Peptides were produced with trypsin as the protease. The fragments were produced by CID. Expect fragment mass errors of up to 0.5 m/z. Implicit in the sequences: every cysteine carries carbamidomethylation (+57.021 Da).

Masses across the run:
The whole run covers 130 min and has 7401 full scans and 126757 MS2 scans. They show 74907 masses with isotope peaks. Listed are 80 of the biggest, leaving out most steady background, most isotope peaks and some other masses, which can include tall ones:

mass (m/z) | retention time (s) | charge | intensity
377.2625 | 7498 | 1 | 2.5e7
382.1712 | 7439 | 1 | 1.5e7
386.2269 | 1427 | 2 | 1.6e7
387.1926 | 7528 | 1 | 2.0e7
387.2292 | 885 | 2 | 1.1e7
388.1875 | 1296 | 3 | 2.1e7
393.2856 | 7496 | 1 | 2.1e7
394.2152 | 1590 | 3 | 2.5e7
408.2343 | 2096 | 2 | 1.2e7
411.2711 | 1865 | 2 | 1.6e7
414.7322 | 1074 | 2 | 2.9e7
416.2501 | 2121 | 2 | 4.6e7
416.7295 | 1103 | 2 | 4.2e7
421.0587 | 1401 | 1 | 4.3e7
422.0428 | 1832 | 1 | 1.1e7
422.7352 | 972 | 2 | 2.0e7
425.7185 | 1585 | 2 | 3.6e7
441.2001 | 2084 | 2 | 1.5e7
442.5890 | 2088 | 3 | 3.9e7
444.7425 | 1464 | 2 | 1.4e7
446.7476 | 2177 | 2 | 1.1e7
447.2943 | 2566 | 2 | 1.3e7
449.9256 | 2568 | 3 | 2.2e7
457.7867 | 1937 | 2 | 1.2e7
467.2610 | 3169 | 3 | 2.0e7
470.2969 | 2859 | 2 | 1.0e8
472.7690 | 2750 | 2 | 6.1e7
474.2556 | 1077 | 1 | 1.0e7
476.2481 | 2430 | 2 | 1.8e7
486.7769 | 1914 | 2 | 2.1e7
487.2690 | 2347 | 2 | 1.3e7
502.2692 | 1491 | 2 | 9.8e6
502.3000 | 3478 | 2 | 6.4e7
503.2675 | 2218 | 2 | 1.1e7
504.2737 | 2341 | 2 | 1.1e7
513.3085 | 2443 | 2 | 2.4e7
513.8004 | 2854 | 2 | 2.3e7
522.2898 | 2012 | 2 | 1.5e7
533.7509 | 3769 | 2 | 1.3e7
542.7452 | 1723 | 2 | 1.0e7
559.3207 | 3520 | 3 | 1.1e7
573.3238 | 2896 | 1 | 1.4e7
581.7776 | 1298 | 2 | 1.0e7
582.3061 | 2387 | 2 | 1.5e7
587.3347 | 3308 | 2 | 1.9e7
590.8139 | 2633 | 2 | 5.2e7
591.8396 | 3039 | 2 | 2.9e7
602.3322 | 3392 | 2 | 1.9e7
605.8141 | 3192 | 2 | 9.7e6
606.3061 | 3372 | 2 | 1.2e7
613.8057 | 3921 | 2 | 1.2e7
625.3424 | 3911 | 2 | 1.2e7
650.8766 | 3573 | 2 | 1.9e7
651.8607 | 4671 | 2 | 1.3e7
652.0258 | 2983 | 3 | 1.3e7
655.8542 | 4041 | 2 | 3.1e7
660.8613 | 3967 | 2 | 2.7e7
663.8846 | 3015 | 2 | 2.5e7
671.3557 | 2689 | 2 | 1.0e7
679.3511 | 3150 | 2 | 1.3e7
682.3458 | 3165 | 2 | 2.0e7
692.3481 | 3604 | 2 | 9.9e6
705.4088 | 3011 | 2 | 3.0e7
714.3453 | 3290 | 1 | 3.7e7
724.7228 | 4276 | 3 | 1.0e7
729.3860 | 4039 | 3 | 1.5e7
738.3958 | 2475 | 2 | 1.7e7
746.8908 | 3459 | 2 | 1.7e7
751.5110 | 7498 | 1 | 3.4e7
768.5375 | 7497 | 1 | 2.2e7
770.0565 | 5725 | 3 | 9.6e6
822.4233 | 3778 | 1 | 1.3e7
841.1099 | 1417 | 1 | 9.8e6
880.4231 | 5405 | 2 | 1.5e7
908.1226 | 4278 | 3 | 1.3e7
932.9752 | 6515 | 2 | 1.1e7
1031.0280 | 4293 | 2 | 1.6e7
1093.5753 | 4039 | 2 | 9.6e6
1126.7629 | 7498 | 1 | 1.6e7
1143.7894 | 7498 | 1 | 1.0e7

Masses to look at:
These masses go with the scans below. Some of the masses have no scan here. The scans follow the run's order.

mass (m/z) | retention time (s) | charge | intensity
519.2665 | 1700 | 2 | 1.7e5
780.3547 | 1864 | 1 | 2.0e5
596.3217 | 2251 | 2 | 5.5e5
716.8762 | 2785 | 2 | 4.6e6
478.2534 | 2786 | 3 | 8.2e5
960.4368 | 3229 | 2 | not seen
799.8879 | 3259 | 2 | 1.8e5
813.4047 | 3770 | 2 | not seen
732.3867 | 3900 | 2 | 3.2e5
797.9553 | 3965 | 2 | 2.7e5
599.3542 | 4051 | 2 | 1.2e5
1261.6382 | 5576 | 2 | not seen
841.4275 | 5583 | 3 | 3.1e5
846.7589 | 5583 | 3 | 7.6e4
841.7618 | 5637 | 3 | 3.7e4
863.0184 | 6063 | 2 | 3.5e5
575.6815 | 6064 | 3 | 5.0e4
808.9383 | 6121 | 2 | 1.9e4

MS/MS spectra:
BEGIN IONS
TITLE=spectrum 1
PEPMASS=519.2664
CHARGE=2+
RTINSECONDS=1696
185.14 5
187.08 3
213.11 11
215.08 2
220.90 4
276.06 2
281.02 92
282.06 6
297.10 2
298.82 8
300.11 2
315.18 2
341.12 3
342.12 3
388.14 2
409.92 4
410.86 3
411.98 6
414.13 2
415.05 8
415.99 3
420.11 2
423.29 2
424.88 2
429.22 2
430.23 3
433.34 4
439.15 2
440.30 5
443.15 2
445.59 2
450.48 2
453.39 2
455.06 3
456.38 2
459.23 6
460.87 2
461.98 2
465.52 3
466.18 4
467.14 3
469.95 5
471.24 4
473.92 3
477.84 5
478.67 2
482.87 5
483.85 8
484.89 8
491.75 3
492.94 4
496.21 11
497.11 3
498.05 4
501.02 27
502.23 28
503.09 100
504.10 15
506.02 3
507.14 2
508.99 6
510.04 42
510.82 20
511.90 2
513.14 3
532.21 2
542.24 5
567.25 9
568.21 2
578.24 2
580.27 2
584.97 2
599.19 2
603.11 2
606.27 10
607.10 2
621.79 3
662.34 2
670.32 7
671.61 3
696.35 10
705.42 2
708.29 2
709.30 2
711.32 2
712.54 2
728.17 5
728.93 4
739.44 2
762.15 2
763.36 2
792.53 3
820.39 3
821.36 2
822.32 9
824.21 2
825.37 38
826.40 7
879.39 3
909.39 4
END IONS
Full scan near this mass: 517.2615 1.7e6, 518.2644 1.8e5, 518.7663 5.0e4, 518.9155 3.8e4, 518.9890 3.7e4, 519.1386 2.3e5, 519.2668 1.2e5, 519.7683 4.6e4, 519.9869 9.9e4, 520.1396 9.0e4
Identified fragments:
185.14: a2
213.11: b2
276.06: y2
439.15: y3
471.24: b4
496.21: y4
497.11: y4 iso1
510.04: precursor-H2O++
542.24: b5
567.25: y5
568.21: y5 iso1
599.19: b6
696.35: y6
825.37: y7
826.40: y7 iso1
Hits:
1. VLEEAGYTR (prob. 0.99)

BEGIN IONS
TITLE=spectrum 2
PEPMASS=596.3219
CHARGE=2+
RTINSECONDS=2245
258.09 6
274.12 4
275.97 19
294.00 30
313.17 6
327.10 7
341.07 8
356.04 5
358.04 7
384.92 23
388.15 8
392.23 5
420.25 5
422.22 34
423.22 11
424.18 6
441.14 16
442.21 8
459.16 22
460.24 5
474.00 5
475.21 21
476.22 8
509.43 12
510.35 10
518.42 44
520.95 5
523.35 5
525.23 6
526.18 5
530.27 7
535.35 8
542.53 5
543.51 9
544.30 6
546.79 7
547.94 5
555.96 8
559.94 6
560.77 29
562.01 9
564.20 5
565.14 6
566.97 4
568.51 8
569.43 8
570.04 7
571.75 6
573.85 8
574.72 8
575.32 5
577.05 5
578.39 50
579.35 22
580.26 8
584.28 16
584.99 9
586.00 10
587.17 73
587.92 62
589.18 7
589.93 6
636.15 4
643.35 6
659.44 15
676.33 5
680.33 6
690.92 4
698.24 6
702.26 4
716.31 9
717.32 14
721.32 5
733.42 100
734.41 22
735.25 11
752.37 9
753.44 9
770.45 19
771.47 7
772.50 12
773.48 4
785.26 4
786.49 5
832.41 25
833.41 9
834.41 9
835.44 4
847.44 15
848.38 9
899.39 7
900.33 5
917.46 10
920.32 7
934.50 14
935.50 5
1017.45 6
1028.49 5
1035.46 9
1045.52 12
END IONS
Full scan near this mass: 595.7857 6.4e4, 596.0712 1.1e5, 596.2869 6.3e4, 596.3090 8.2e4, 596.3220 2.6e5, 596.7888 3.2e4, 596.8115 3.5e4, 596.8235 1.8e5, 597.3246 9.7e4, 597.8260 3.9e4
Identified fragments:
327.10: b4-H2O
422.22: y3
423.22: y3 iso1
441.14: b5-H2O
459.16: b5
460.24: b5 iso1
518.42: y9++
535.35: y4
587.17: precursor-H2O++
733.42: y6
734.41: y6 iso1
752.37: b8-H2O
753.44: b8-NH3
770.45: b8
771.47: b8 iso1
847.44: y7
848.38: y7 iso1
899.39: b9-H2O
917.46: b9
934.50: y8
935.50: y8 iso1
1028.49: b10-NH3
1035.46: y9
1045.52: b10
Hits:
1. GVTSNPTIFQK (prob. 0.99)

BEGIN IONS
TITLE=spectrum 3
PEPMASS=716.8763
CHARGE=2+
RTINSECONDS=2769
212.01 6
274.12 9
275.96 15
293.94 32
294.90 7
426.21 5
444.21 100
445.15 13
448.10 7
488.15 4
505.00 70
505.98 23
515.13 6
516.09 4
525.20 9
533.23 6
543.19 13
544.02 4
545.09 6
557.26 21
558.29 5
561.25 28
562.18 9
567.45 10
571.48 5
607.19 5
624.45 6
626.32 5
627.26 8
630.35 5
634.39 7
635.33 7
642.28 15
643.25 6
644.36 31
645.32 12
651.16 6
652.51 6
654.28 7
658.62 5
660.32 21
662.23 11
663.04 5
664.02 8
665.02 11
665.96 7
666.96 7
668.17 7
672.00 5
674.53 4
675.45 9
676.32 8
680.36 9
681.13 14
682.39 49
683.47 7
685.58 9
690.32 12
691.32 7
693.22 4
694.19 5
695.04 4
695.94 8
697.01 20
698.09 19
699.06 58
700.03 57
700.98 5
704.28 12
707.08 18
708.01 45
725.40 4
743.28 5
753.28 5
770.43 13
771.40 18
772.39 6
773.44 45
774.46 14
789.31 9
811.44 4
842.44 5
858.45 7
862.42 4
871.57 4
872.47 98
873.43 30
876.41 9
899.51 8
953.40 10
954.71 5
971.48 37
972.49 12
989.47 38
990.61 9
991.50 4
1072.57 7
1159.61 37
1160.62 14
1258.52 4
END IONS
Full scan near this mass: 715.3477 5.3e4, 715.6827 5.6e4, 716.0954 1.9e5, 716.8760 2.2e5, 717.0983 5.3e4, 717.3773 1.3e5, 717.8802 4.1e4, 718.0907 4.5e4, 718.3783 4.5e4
Identified fragments:
274.12: b2
426.21: y4-H2O
444.21: y4
445.15: y4 iso1
533.23: a5
543.19: b5-H2O
544.02: b5-H2O iso1
557.26: y5
558.29: y5 iso1
561.25: b5
562.18: b5 iso1
626.32: y6-H2O
627.26: y6-NH3
642.28: b6-H2O
643.25: b6-H2O iso1
644.36: y6
645.32: y6 iso1
660.32: b6
708.01: precursor-H2O++
771.40: b7-H2O
772.39: b7-H2O iso1
773.44: y7
774.46: y7 iso1
789.31: b7
858.45: b8-H2O
872.47: y8
873.43: y8 iso1
876.41: b8
971.48: y9
972.49: y9 iso1
989.47: b9
990.61: b9 iso1
1072.57: y10
1159.61: y11
1160.62: y11 iso1
1258.52: b12
Hits:
1. ICSTVVESLPTAR (prob. 0.99)

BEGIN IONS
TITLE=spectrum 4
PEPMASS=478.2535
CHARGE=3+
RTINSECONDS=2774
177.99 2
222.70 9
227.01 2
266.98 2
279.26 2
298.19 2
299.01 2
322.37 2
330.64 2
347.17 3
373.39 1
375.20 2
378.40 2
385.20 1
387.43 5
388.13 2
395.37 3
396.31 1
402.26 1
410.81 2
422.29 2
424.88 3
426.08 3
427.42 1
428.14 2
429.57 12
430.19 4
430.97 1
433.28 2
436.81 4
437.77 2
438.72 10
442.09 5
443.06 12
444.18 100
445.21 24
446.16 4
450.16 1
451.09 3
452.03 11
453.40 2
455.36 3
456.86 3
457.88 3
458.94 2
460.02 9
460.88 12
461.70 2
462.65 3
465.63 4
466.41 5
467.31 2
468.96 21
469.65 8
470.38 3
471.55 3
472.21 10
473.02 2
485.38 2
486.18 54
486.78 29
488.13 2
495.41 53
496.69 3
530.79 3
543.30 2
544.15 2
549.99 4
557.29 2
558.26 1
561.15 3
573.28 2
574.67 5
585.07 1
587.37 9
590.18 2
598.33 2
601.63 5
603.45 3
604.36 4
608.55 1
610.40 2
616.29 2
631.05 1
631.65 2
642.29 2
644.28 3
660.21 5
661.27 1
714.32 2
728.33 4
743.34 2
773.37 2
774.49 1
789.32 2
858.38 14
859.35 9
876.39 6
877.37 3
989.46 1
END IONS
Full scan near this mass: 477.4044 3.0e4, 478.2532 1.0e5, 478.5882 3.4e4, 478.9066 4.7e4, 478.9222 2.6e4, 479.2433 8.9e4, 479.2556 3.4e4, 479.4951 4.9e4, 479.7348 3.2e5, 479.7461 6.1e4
The same neutral mass as scan 3, in a different charge state and at about the same time. The peaks in common include scan 3's b5, b7, b8, y4 and y6.
Identified fragments:
222.70: y4++
347.17: y3
429.57: b8-H2O++
436.81: y8++
438.72: b8++
444.18: y4
445.21: y4 iso1
472.21: precursor-H2O+++
486.18: y9++
495.41: b9++
561.15: b5
644.28: y6
789.32: b7
858.38: b8-H2O
859.35: b8-H2O iso1
876.39: b8
877.37: b8 iso1
Hits:
1. ICSTVVESLPTAR (prob. 0.99)

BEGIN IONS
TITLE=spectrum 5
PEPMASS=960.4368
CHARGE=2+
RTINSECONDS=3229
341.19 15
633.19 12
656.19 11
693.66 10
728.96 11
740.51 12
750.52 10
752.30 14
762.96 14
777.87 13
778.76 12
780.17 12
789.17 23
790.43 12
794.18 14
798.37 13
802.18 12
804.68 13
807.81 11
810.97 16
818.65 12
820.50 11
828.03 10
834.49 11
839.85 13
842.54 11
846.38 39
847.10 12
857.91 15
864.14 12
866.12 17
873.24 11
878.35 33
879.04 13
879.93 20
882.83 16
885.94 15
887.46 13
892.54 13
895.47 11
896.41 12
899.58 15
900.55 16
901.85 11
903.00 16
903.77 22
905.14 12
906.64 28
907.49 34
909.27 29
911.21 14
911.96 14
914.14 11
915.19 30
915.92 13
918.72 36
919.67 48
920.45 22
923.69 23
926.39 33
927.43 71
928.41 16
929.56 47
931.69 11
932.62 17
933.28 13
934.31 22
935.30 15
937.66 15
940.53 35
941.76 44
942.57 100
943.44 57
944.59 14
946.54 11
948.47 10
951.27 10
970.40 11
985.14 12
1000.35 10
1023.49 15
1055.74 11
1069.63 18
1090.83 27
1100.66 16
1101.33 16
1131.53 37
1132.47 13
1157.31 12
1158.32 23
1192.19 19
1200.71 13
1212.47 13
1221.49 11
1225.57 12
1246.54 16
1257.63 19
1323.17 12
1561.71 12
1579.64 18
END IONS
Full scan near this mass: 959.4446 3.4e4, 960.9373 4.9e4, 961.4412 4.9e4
Identified fragments:
341.19: y3
656.19: b6-H2O
789.17: b7
820.50: y7
846.38: y15++
1131.53: y10
1132.47: y10 iso1
1246.54: y11
1561.71: b14-H2O
1579.64: b14
Hits:
1. EVWDGSDPVDYNTTPPK (prob. 0.90)

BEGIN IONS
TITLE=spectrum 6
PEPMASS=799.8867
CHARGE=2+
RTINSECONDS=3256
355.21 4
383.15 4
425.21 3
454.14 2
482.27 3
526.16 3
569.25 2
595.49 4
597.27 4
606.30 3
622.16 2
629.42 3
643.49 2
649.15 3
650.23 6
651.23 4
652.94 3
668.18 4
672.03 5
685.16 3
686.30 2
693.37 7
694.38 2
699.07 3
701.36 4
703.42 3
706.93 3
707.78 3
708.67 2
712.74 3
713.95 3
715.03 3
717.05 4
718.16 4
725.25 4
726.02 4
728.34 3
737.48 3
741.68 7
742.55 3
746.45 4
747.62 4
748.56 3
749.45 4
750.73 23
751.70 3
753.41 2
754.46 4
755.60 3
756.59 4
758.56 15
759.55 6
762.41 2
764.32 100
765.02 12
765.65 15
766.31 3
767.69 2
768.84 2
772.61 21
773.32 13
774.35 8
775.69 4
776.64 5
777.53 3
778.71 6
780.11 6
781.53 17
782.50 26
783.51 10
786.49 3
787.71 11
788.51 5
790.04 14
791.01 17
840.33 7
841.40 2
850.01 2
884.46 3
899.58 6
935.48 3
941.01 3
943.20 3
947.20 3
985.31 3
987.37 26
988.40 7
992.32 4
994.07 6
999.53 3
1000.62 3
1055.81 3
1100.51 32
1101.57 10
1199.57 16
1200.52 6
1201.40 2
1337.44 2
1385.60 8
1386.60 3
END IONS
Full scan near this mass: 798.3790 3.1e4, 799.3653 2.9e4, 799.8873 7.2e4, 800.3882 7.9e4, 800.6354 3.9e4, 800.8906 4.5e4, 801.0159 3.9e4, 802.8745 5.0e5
Identified fragments:
383.15: b4-NH3
425.21: y3
482.27: b5-NH3
526.16: y4
597.27: y5
725.25: y6
750.73: y13++
791.01: precursor-H2O++
840.33: y7
841.40: y7 iso1
987.37: y8
988.40: y8 iso1
1100.51: y9
1101.57: y9 iso1
1199.57: y10
1200.52: y10 iso1
1385.60: y12
1386.60: y12 iso1
Hits:
1. VNN(+0.98)AVLFDQATYDK (prob. 0.90)
2. VN(+0.98)NAVLFDQATYDK (prob. 0.05)
The fragments leave the site open.

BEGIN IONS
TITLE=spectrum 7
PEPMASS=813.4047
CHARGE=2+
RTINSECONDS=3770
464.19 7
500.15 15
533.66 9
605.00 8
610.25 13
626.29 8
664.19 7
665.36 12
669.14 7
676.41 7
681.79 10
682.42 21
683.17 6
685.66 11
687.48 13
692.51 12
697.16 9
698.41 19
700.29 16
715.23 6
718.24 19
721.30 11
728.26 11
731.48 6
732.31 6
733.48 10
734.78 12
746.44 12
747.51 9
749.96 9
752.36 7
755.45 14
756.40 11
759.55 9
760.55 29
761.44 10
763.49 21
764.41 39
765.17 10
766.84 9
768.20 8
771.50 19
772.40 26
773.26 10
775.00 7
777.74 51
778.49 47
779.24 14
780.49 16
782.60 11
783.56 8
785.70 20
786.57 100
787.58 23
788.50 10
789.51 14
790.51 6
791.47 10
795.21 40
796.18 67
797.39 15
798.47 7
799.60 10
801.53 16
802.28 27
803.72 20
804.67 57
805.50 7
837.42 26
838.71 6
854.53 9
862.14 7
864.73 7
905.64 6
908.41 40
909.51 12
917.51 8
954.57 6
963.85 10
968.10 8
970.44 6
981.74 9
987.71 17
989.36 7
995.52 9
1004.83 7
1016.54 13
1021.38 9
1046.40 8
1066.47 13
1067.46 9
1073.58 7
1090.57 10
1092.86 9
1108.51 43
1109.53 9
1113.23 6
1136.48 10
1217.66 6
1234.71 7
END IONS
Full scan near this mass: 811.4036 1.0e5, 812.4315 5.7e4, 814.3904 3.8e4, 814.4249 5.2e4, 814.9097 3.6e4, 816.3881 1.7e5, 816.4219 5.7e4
Identified fragments:
500.15: b5-H2O
610.25: y5
700.29: b7-H2O
718.24: b7
789.51: b8
790.51: b8 iso1
804.67: precursor-H2O++
837.42: y7
908.41: y8
909.51: y8 iso1
1016.54: b10
1021.38: y9
1108.51: y10
1109.53: y10 iso1
1217.66: b12
Hits:
1. DTTTVSLANINSDFK (prob. 0.99)

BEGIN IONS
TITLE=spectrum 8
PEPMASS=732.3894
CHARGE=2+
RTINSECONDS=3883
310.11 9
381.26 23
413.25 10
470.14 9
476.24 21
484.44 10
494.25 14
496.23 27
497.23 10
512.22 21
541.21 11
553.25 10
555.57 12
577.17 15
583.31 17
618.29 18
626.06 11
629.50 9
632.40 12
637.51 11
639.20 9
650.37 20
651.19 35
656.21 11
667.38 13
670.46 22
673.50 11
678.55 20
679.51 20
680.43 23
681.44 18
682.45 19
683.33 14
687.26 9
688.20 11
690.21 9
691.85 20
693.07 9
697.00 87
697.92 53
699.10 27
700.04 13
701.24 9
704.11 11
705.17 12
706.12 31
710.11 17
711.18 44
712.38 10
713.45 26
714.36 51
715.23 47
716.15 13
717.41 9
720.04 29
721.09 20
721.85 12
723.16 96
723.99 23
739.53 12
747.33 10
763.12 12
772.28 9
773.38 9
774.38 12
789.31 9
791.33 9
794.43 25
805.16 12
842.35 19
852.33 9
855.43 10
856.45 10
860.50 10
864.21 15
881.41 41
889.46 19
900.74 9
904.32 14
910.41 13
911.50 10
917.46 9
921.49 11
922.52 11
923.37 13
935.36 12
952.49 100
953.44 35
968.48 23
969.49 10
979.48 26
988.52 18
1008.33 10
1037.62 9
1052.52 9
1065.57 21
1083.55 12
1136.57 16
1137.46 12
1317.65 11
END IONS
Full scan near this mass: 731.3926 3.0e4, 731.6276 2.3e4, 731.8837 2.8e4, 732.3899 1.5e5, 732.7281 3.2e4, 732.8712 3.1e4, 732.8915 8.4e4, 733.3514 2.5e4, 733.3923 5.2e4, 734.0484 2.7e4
Identified fragments:
310.11: b3-H2O
381.26: y3 or b4-H2O
494.25: b5-H2O
496.23: y4
497.23: y4 iso1
583.31: b6
670.46: b7
680.43: y6
723.16: precursor-H2O++
794.43: y7
855.43: b9
881.41: y8
952.49: y9
953.44: y9 iso1
968.48: b10
969.49: b10 iso1
1065.57: y10
1083.55: b11
1136.57: y11
1137.46: y11 iso1
1317.65: b13
Hits:
1. EVVAIASNALDSFK (prob. 0.99)

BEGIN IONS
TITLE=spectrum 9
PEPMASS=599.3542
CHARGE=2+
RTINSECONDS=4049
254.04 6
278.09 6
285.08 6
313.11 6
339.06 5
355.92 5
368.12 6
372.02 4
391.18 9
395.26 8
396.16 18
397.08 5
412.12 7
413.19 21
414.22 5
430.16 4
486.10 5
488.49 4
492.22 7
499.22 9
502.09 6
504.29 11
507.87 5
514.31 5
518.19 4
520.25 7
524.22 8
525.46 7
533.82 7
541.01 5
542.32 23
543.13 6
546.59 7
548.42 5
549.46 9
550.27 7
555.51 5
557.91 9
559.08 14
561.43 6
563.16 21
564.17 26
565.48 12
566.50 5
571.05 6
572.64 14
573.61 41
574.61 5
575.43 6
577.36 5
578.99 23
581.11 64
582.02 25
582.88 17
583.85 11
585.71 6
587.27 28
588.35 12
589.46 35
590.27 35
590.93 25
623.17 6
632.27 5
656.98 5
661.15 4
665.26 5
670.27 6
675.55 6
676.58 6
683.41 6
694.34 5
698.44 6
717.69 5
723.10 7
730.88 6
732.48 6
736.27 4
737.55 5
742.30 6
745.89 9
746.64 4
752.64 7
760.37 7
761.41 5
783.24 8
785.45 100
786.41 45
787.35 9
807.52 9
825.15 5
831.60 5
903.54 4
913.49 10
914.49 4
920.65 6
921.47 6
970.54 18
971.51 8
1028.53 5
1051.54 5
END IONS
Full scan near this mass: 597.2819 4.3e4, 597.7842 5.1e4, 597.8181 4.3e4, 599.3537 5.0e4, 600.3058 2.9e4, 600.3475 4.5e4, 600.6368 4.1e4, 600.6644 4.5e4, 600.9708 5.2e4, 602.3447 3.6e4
Identified fragments:
278.09: y2
285.08: b4
391.18: y3
395.26: b5-H2O
396.16: b5-NH3
397.08: b5-NH3 iso1
413.19: b5
414.22: b5 iso1
492.22: b6-H2O
504.29: y4
542.32: y10++
575.43: y5
694.34: b8
785.45: y7
786.41: y7 iso1
807.52: b9
903.54: b10-NH3
913.49: y8
914.49: y8 iso1
970.54: y9
971.51: y9 iso1
1051.54: b11
Hits:
1. GGIGQPLALLMK (prob. 0.99)

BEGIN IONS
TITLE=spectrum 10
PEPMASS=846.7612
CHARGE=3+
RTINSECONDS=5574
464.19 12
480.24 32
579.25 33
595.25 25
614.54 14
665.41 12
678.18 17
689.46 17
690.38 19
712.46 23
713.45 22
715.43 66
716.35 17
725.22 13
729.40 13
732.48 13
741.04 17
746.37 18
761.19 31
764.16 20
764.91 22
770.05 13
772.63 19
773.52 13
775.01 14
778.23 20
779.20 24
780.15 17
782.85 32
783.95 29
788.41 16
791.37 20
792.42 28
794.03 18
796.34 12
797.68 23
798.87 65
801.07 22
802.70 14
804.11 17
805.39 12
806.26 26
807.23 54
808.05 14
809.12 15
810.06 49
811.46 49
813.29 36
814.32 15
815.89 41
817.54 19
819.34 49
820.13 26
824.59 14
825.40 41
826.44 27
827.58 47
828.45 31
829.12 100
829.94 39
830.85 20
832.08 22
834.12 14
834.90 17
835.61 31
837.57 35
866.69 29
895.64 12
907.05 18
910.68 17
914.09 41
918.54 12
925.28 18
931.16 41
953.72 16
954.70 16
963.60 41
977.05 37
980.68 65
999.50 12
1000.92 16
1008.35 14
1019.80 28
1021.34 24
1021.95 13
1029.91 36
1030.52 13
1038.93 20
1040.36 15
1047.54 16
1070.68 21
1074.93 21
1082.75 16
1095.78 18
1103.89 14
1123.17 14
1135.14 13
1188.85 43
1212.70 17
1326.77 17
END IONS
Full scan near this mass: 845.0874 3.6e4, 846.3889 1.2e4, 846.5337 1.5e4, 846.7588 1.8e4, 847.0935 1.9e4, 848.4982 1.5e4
Identified fragments:
480.24: y4
579.25: y5
678.18: y6
712.46: b7
807.23: y7
808.05: y7 iso1
810.06: b15++
827.58: b8
828.45: b8 iso1
866.69: b16++
914.09: y16++
931.16: b17++
963.60: y17++
980.68: b18++
1029.91: b19++
1070.68: y19++
1123.17: b21++
1212.70: b12
1326.77: y11
Hits:
1. EGVITIVDGNTLYNELEVVEGM(+15.99)K (prob. 0.90)

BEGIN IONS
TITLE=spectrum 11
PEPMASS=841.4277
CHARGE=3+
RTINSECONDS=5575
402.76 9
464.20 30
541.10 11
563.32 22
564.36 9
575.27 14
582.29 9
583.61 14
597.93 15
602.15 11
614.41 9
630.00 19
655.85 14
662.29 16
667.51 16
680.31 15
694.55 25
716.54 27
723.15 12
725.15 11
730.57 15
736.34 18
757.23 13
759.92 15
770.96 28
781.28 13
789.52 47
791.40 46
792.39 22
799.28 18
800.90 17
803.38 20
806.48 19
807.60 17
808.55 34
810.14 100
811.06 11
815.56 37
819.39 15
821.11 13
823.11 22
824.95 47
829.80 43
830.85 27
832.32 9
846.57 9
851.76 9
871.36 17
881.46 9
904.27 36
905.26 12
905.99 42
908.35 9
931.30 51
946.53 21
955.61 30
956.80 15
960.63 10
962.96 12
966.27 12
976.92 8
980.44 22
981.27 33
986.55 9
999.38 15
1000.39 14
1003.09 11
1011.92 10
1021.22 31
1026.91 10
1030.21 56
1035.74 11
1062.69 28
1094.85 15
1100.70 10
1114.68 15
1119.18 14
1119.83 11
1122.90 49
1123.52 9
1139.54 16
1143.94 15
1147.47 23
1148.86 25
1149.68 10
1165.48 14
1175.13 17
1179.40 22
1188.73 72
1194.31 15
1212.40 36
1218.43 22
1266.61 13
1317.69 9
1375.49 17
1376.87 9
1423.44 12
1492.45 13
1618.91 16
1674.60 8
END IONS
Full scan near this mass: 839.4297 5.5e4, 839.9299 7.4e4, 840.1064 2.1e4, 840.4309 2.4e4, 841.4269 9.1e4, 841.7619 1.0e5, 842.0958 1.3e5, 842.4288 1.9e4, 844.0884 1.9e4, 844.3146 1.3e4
Compared with scan 10, the neutral mass is about 16.00 Da lighter. Recurring here: scan 10's b12, b15++, b17++, b19++ and b21++. Shifted by that mass, divided by the ion's charge: that scan's y4 to 464.20, y5 to 563.32, y6 to 662.29, y7 to 791.40, y16++ to 905.99.
Identified fragments:
464.20: y4
563.32: y5
564.36: y5 iso1
597.93: b12-H2O++
655.85: y11++
662.29: y6
791.40: y7
792.39: y7 iso1
810.14: b15++
904.27: y8
905.26: y8 iso1
905.99: y16++
931.30: b17++
955.61: y17++
980.44: b18++ or b10-H2O
1011.92: y18++
1021.22: b19-H2O++
1030.21: b19++
1062.69: y19++
1119.18: y20++
1122.90: b21++
1147.47: y10
1188.73: b22++
1212.40: b12
1375.49: b13
1423.44: y12
1618.91: b15
Hits:
1. EGVITIVDGNTLYNELEVVEGMK (prob. 0.99)

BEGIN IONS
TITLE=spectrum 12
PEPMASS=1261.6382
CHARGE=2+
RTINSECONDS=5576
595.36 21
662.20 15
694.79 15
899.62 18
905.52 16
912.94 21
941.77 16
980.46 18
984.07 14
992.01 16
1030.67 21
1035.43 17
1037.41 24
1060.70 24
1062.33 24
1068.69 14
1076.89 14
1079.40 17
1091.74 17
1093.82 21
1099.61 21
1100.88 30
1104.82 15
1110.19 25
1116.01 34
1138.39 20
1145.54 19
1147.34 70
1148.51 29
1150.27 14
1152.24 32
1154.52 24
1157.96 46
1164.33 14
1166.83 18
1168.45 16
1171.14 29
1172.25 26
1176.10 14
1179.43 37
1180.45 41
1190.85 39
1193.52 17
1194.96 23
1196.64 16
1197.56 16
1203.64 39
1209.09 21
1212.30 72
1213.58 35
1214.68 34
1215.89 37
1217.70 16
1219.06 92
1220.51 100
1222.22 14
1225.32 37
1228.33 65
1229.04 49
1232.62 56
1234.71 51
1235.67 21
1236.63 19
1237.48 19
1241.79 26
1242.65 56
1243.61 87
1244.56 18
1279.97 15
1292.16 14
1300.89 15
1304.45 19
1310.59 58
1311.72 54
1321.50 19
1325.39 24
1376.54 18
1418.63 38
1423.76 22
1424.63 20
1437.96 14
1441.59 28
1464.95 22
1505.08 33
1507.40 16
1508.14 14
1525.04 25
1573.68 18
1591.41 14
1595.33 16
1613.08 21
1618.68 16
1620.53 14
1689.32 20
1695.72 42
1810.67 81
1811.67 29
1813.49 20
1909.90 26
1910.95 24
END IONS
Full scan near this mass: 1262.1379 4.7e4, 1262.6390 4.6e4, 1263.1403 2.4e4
The same neutral mass as scan 11, in a different charge state and at about the same time. The peaks in common include that scan's b12, b15, y6, y10 and y19++.
Identified fragments:
662.20: y6
980.46: b10-H2O
1062.33: y19++
1147.34: y10
1148.51: y10 iso1
1168.45: y21++
1212.30: b12
1310.59: y11
1311.72: y11 iso1
1618.68: b15
1695.72: y15
1810.67: y16
1811.67: y16 iso1
1909.90: y17
1910.95: y17 iso1
Hits:
1. EGVITIVDGNTLYNELEVVEGMK (prob. 0.99)

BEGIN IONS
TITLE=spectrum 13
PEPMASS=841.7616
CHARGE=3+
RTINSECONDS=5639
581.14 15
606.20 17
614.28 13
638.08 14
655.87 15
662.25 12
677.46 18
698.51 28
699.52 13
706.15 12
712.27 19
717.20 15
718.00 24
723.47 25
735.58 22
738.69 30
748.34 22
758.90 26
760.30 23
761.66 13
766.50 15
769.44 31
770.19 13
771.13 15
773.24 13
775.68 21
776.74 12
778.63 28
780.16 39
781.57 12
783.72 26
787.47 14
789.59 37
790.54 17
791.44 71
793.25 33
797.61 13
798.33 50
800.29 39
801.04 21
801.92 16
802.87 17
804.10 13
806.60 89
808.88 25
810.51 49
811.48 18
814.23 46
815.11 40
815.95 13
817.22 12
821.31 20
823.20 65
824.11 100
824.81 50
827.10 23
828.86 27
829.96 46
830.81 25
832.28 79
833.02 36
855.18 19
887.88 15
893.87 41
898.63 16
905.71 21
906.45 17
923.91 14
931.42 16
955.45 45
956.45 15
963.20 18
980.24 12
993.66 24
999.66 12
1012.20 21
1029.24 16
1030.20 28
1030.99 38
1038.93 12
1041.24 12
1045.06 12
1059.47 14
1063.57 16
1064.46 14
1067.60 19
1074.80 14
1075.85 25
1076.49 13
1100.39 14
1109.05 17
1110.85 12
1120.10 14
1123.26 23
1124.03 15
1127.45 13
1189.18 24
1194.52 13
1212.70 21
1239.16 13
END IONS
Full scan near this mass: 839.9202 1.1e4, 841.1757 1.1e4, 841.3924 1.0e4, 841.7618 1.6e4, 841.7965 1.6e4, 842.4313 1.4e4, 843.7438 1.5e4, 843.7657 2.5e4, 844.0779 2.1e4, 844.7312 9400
Identified fragments:
655.87: y11++
662.25: y6
712.27: b7 or y12++
791.44: y7
955.45: y17++
1012.20: y18++
1030.20: b19++
1123.26: b21++
1212.70: b12
Hits:
1. EGVITIVDGNTLYNELEVVEGMK as its M+1 isotope (prob. 0.45)
2. none of these (prob. 0.55)

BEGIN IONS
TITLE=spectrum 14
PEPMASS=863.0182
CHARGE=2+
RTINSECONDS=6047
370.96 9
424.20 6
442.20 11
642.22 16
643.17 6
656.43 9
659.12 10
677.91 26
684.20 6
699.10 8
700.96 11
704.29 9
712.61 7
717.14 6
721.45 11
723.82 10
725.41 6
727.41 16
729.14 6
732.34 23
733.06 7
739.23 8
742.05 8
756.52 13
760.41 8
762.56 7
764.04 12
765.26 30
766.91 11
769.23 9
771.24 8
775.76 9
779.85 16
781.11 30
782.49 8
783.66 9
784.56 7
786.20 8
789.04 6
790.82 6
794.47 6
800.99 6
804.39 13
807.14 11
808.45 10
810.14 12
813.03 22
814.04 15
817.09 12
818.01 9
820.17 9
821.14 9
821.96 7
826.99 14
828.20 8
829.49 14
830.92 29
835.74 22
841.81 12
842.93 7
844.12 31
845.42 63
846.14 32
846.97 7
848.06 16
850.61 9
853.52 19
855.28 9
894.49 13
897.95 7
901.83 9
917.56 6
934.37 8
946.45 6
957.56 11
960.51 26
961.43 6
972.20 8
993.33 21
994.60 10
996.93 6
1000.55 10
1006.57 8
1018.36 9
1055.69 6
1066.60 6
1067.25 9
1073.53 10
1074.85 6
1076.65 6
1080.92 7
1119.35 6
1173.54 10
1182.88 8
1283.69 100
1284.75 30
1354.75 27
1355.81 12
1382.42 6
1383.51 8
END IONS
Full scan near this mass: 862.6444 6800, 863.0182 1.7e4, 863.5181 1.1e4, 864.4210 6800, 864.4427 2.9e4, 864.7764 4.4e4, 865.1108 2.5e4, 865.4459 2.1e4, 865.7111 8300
Identified fragments:
424.20: b5-H2O
442.20: b5
677.91: y12++
727.41: y13++
732.34: y6
845.42: y7
960.51: y8
961.43: y8 iso1
1073.53: y9
1283.69: y11
1284.75: y11 iso1
1354.75: y12
1355.81: y12 iso1
Hits:
1. SALVAPLLDLPLSFLR (prob. 0.99)

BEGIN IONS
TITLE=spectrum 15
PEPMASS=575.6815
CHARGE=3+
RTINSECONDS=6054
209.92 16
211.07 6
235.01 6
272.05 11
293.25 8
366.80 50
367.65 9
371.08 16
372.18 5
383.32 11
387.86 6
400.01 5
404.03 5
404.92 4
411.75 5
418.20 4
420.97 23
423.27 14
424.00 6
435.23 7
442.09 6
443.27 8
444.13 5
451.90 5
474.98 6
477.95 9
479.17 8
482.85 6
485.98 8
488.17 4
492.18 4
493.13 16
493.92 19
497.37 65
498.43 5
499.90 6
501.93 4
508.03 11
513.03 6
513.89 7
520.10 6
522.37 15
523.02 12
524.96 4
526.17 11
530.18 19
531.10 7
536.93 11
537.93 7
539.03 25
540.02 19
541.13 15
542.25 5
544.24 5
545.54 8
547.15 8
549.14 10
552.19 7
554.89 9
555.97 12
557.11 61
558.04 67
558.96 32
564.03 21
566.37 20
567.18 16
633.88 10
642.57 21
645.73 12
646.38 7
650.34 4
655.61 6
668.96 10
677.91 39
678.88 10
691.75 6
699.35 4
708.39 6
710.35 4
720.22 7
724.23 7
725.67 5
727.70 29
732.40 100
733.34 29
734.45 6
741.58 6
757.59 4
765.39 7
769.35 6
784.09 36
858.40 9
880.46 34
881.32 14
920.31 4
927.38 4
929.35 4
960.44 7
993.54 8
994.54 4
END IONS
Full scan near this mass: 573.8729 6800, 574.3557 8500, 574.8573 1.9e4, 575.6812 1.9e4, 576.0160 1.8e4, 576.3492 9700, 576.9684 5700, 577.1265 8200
Same neutral mass as scan 14, at another charge and at about the same time. Recurring here: that scan's b5, y6, y8, y12++ and y13++.
Identified fragments:
272.05: b3
366.80: y6++
371.08: b4
372.18: b4 iso1
383.32: b8++
423.27: y7++
435.23: y3
442.09: b5
497.37: b10++
522.37: y4
642.57: y11++
645.73: b13++
677.91: y12++
727.70: y13++
732.40: y6
733.34: y6 iso1
765.39: b8
784.09: y14++
880.46: b9
881.32: b9 iso1
960.44: y8
993.54: b10
994.54: b10 iso1
Hits:
1. SALVAPLLDLPLSFLR (prob. 0.99)

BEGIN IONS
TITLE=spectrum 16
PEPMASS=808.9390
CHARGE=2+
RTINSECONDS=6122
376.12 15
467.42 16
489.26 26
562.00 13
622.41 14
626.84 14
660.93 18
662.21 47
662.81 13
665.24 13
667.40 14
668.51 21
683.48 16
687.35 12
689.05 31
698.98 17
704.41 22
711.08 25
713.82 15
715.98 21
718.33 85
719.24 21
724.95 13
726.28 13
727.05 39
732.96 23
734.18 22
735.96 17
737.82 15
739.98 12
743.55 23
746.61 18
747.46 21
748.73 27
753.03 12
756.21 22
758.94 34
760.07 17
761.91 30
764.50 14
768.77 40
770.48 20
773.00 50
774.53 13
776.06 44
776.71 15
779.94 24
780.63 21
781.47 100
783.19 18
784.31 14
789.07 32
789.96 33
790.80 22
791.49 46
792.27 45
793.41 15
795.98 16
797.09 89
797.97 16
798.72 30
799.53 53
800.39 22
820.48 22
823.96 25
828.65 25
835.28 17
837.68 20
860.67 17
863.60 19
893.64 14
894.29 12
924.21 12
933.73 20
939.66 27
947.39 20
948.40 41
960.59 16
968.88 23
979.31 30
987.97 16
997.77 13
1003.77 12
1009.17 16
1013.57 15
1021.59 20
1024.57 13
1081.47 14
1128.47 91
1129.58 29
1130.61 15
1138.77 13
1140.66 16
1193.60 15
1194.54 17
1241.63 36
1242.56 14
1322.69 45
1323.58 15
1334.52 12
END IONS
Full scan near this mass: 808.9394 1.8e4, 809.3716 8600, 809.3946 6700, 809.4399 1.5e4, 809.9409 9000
Identified fragments:
376.12: b3
489.26: b4
797.09: y6
797.97: y6 iso1
799.53: precursor-H2O++
820.48: b7
948.40: b8
1128.47: y9
1129.58: y9 iso1
1194.54: b10
1241.63: y10
1242.56: y10 iso1
1322.69: b11
1323.58: b11 iso1
Hits:
1. VYLLPSFQFVQIY (prob. 0.95)

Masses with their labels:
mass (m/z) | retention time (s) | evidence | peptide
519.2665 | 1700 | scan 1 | VLEEAGYTR
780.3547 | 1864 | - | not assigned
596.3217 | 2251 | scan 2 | GVTSNPTIFQK
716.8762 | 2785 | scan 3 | ICSTVVESLPTAR
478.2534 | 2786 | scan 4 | ICSTVVESLPTAR
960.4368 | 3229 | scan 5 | EVWDGSDPVDYNTTPPK
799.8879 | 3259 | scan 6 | VNN(+0.98)AVLFDQATYDK (site uncertain)
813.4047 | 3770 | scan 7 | DTTTVSLANINSDFK
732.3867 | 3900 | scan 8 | EVVAIASNALDSFK
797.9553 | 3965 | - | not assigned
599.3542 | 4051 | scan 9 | GGIGQPLALLMK
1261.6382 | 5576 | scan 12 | EGVITIVDGNTLYNELEVVEGMK
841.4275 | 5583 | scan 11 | EGVITIVDGNTLYNELEVVEGMK
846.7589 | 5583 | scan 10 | EGVITIVDGNTLYNELEVVEGM(+15.99)K
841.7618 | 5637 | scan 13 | EGVITIVDGNTLYNELEVVEGMK as its M+1 isotope (only a guess)
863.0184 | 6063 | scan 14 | SALVAPLLDLPLSFLR
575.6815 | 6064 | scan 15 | SALVAPLLDLPLSFLR
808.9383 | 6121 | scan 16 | VYLLPSFQFVQIY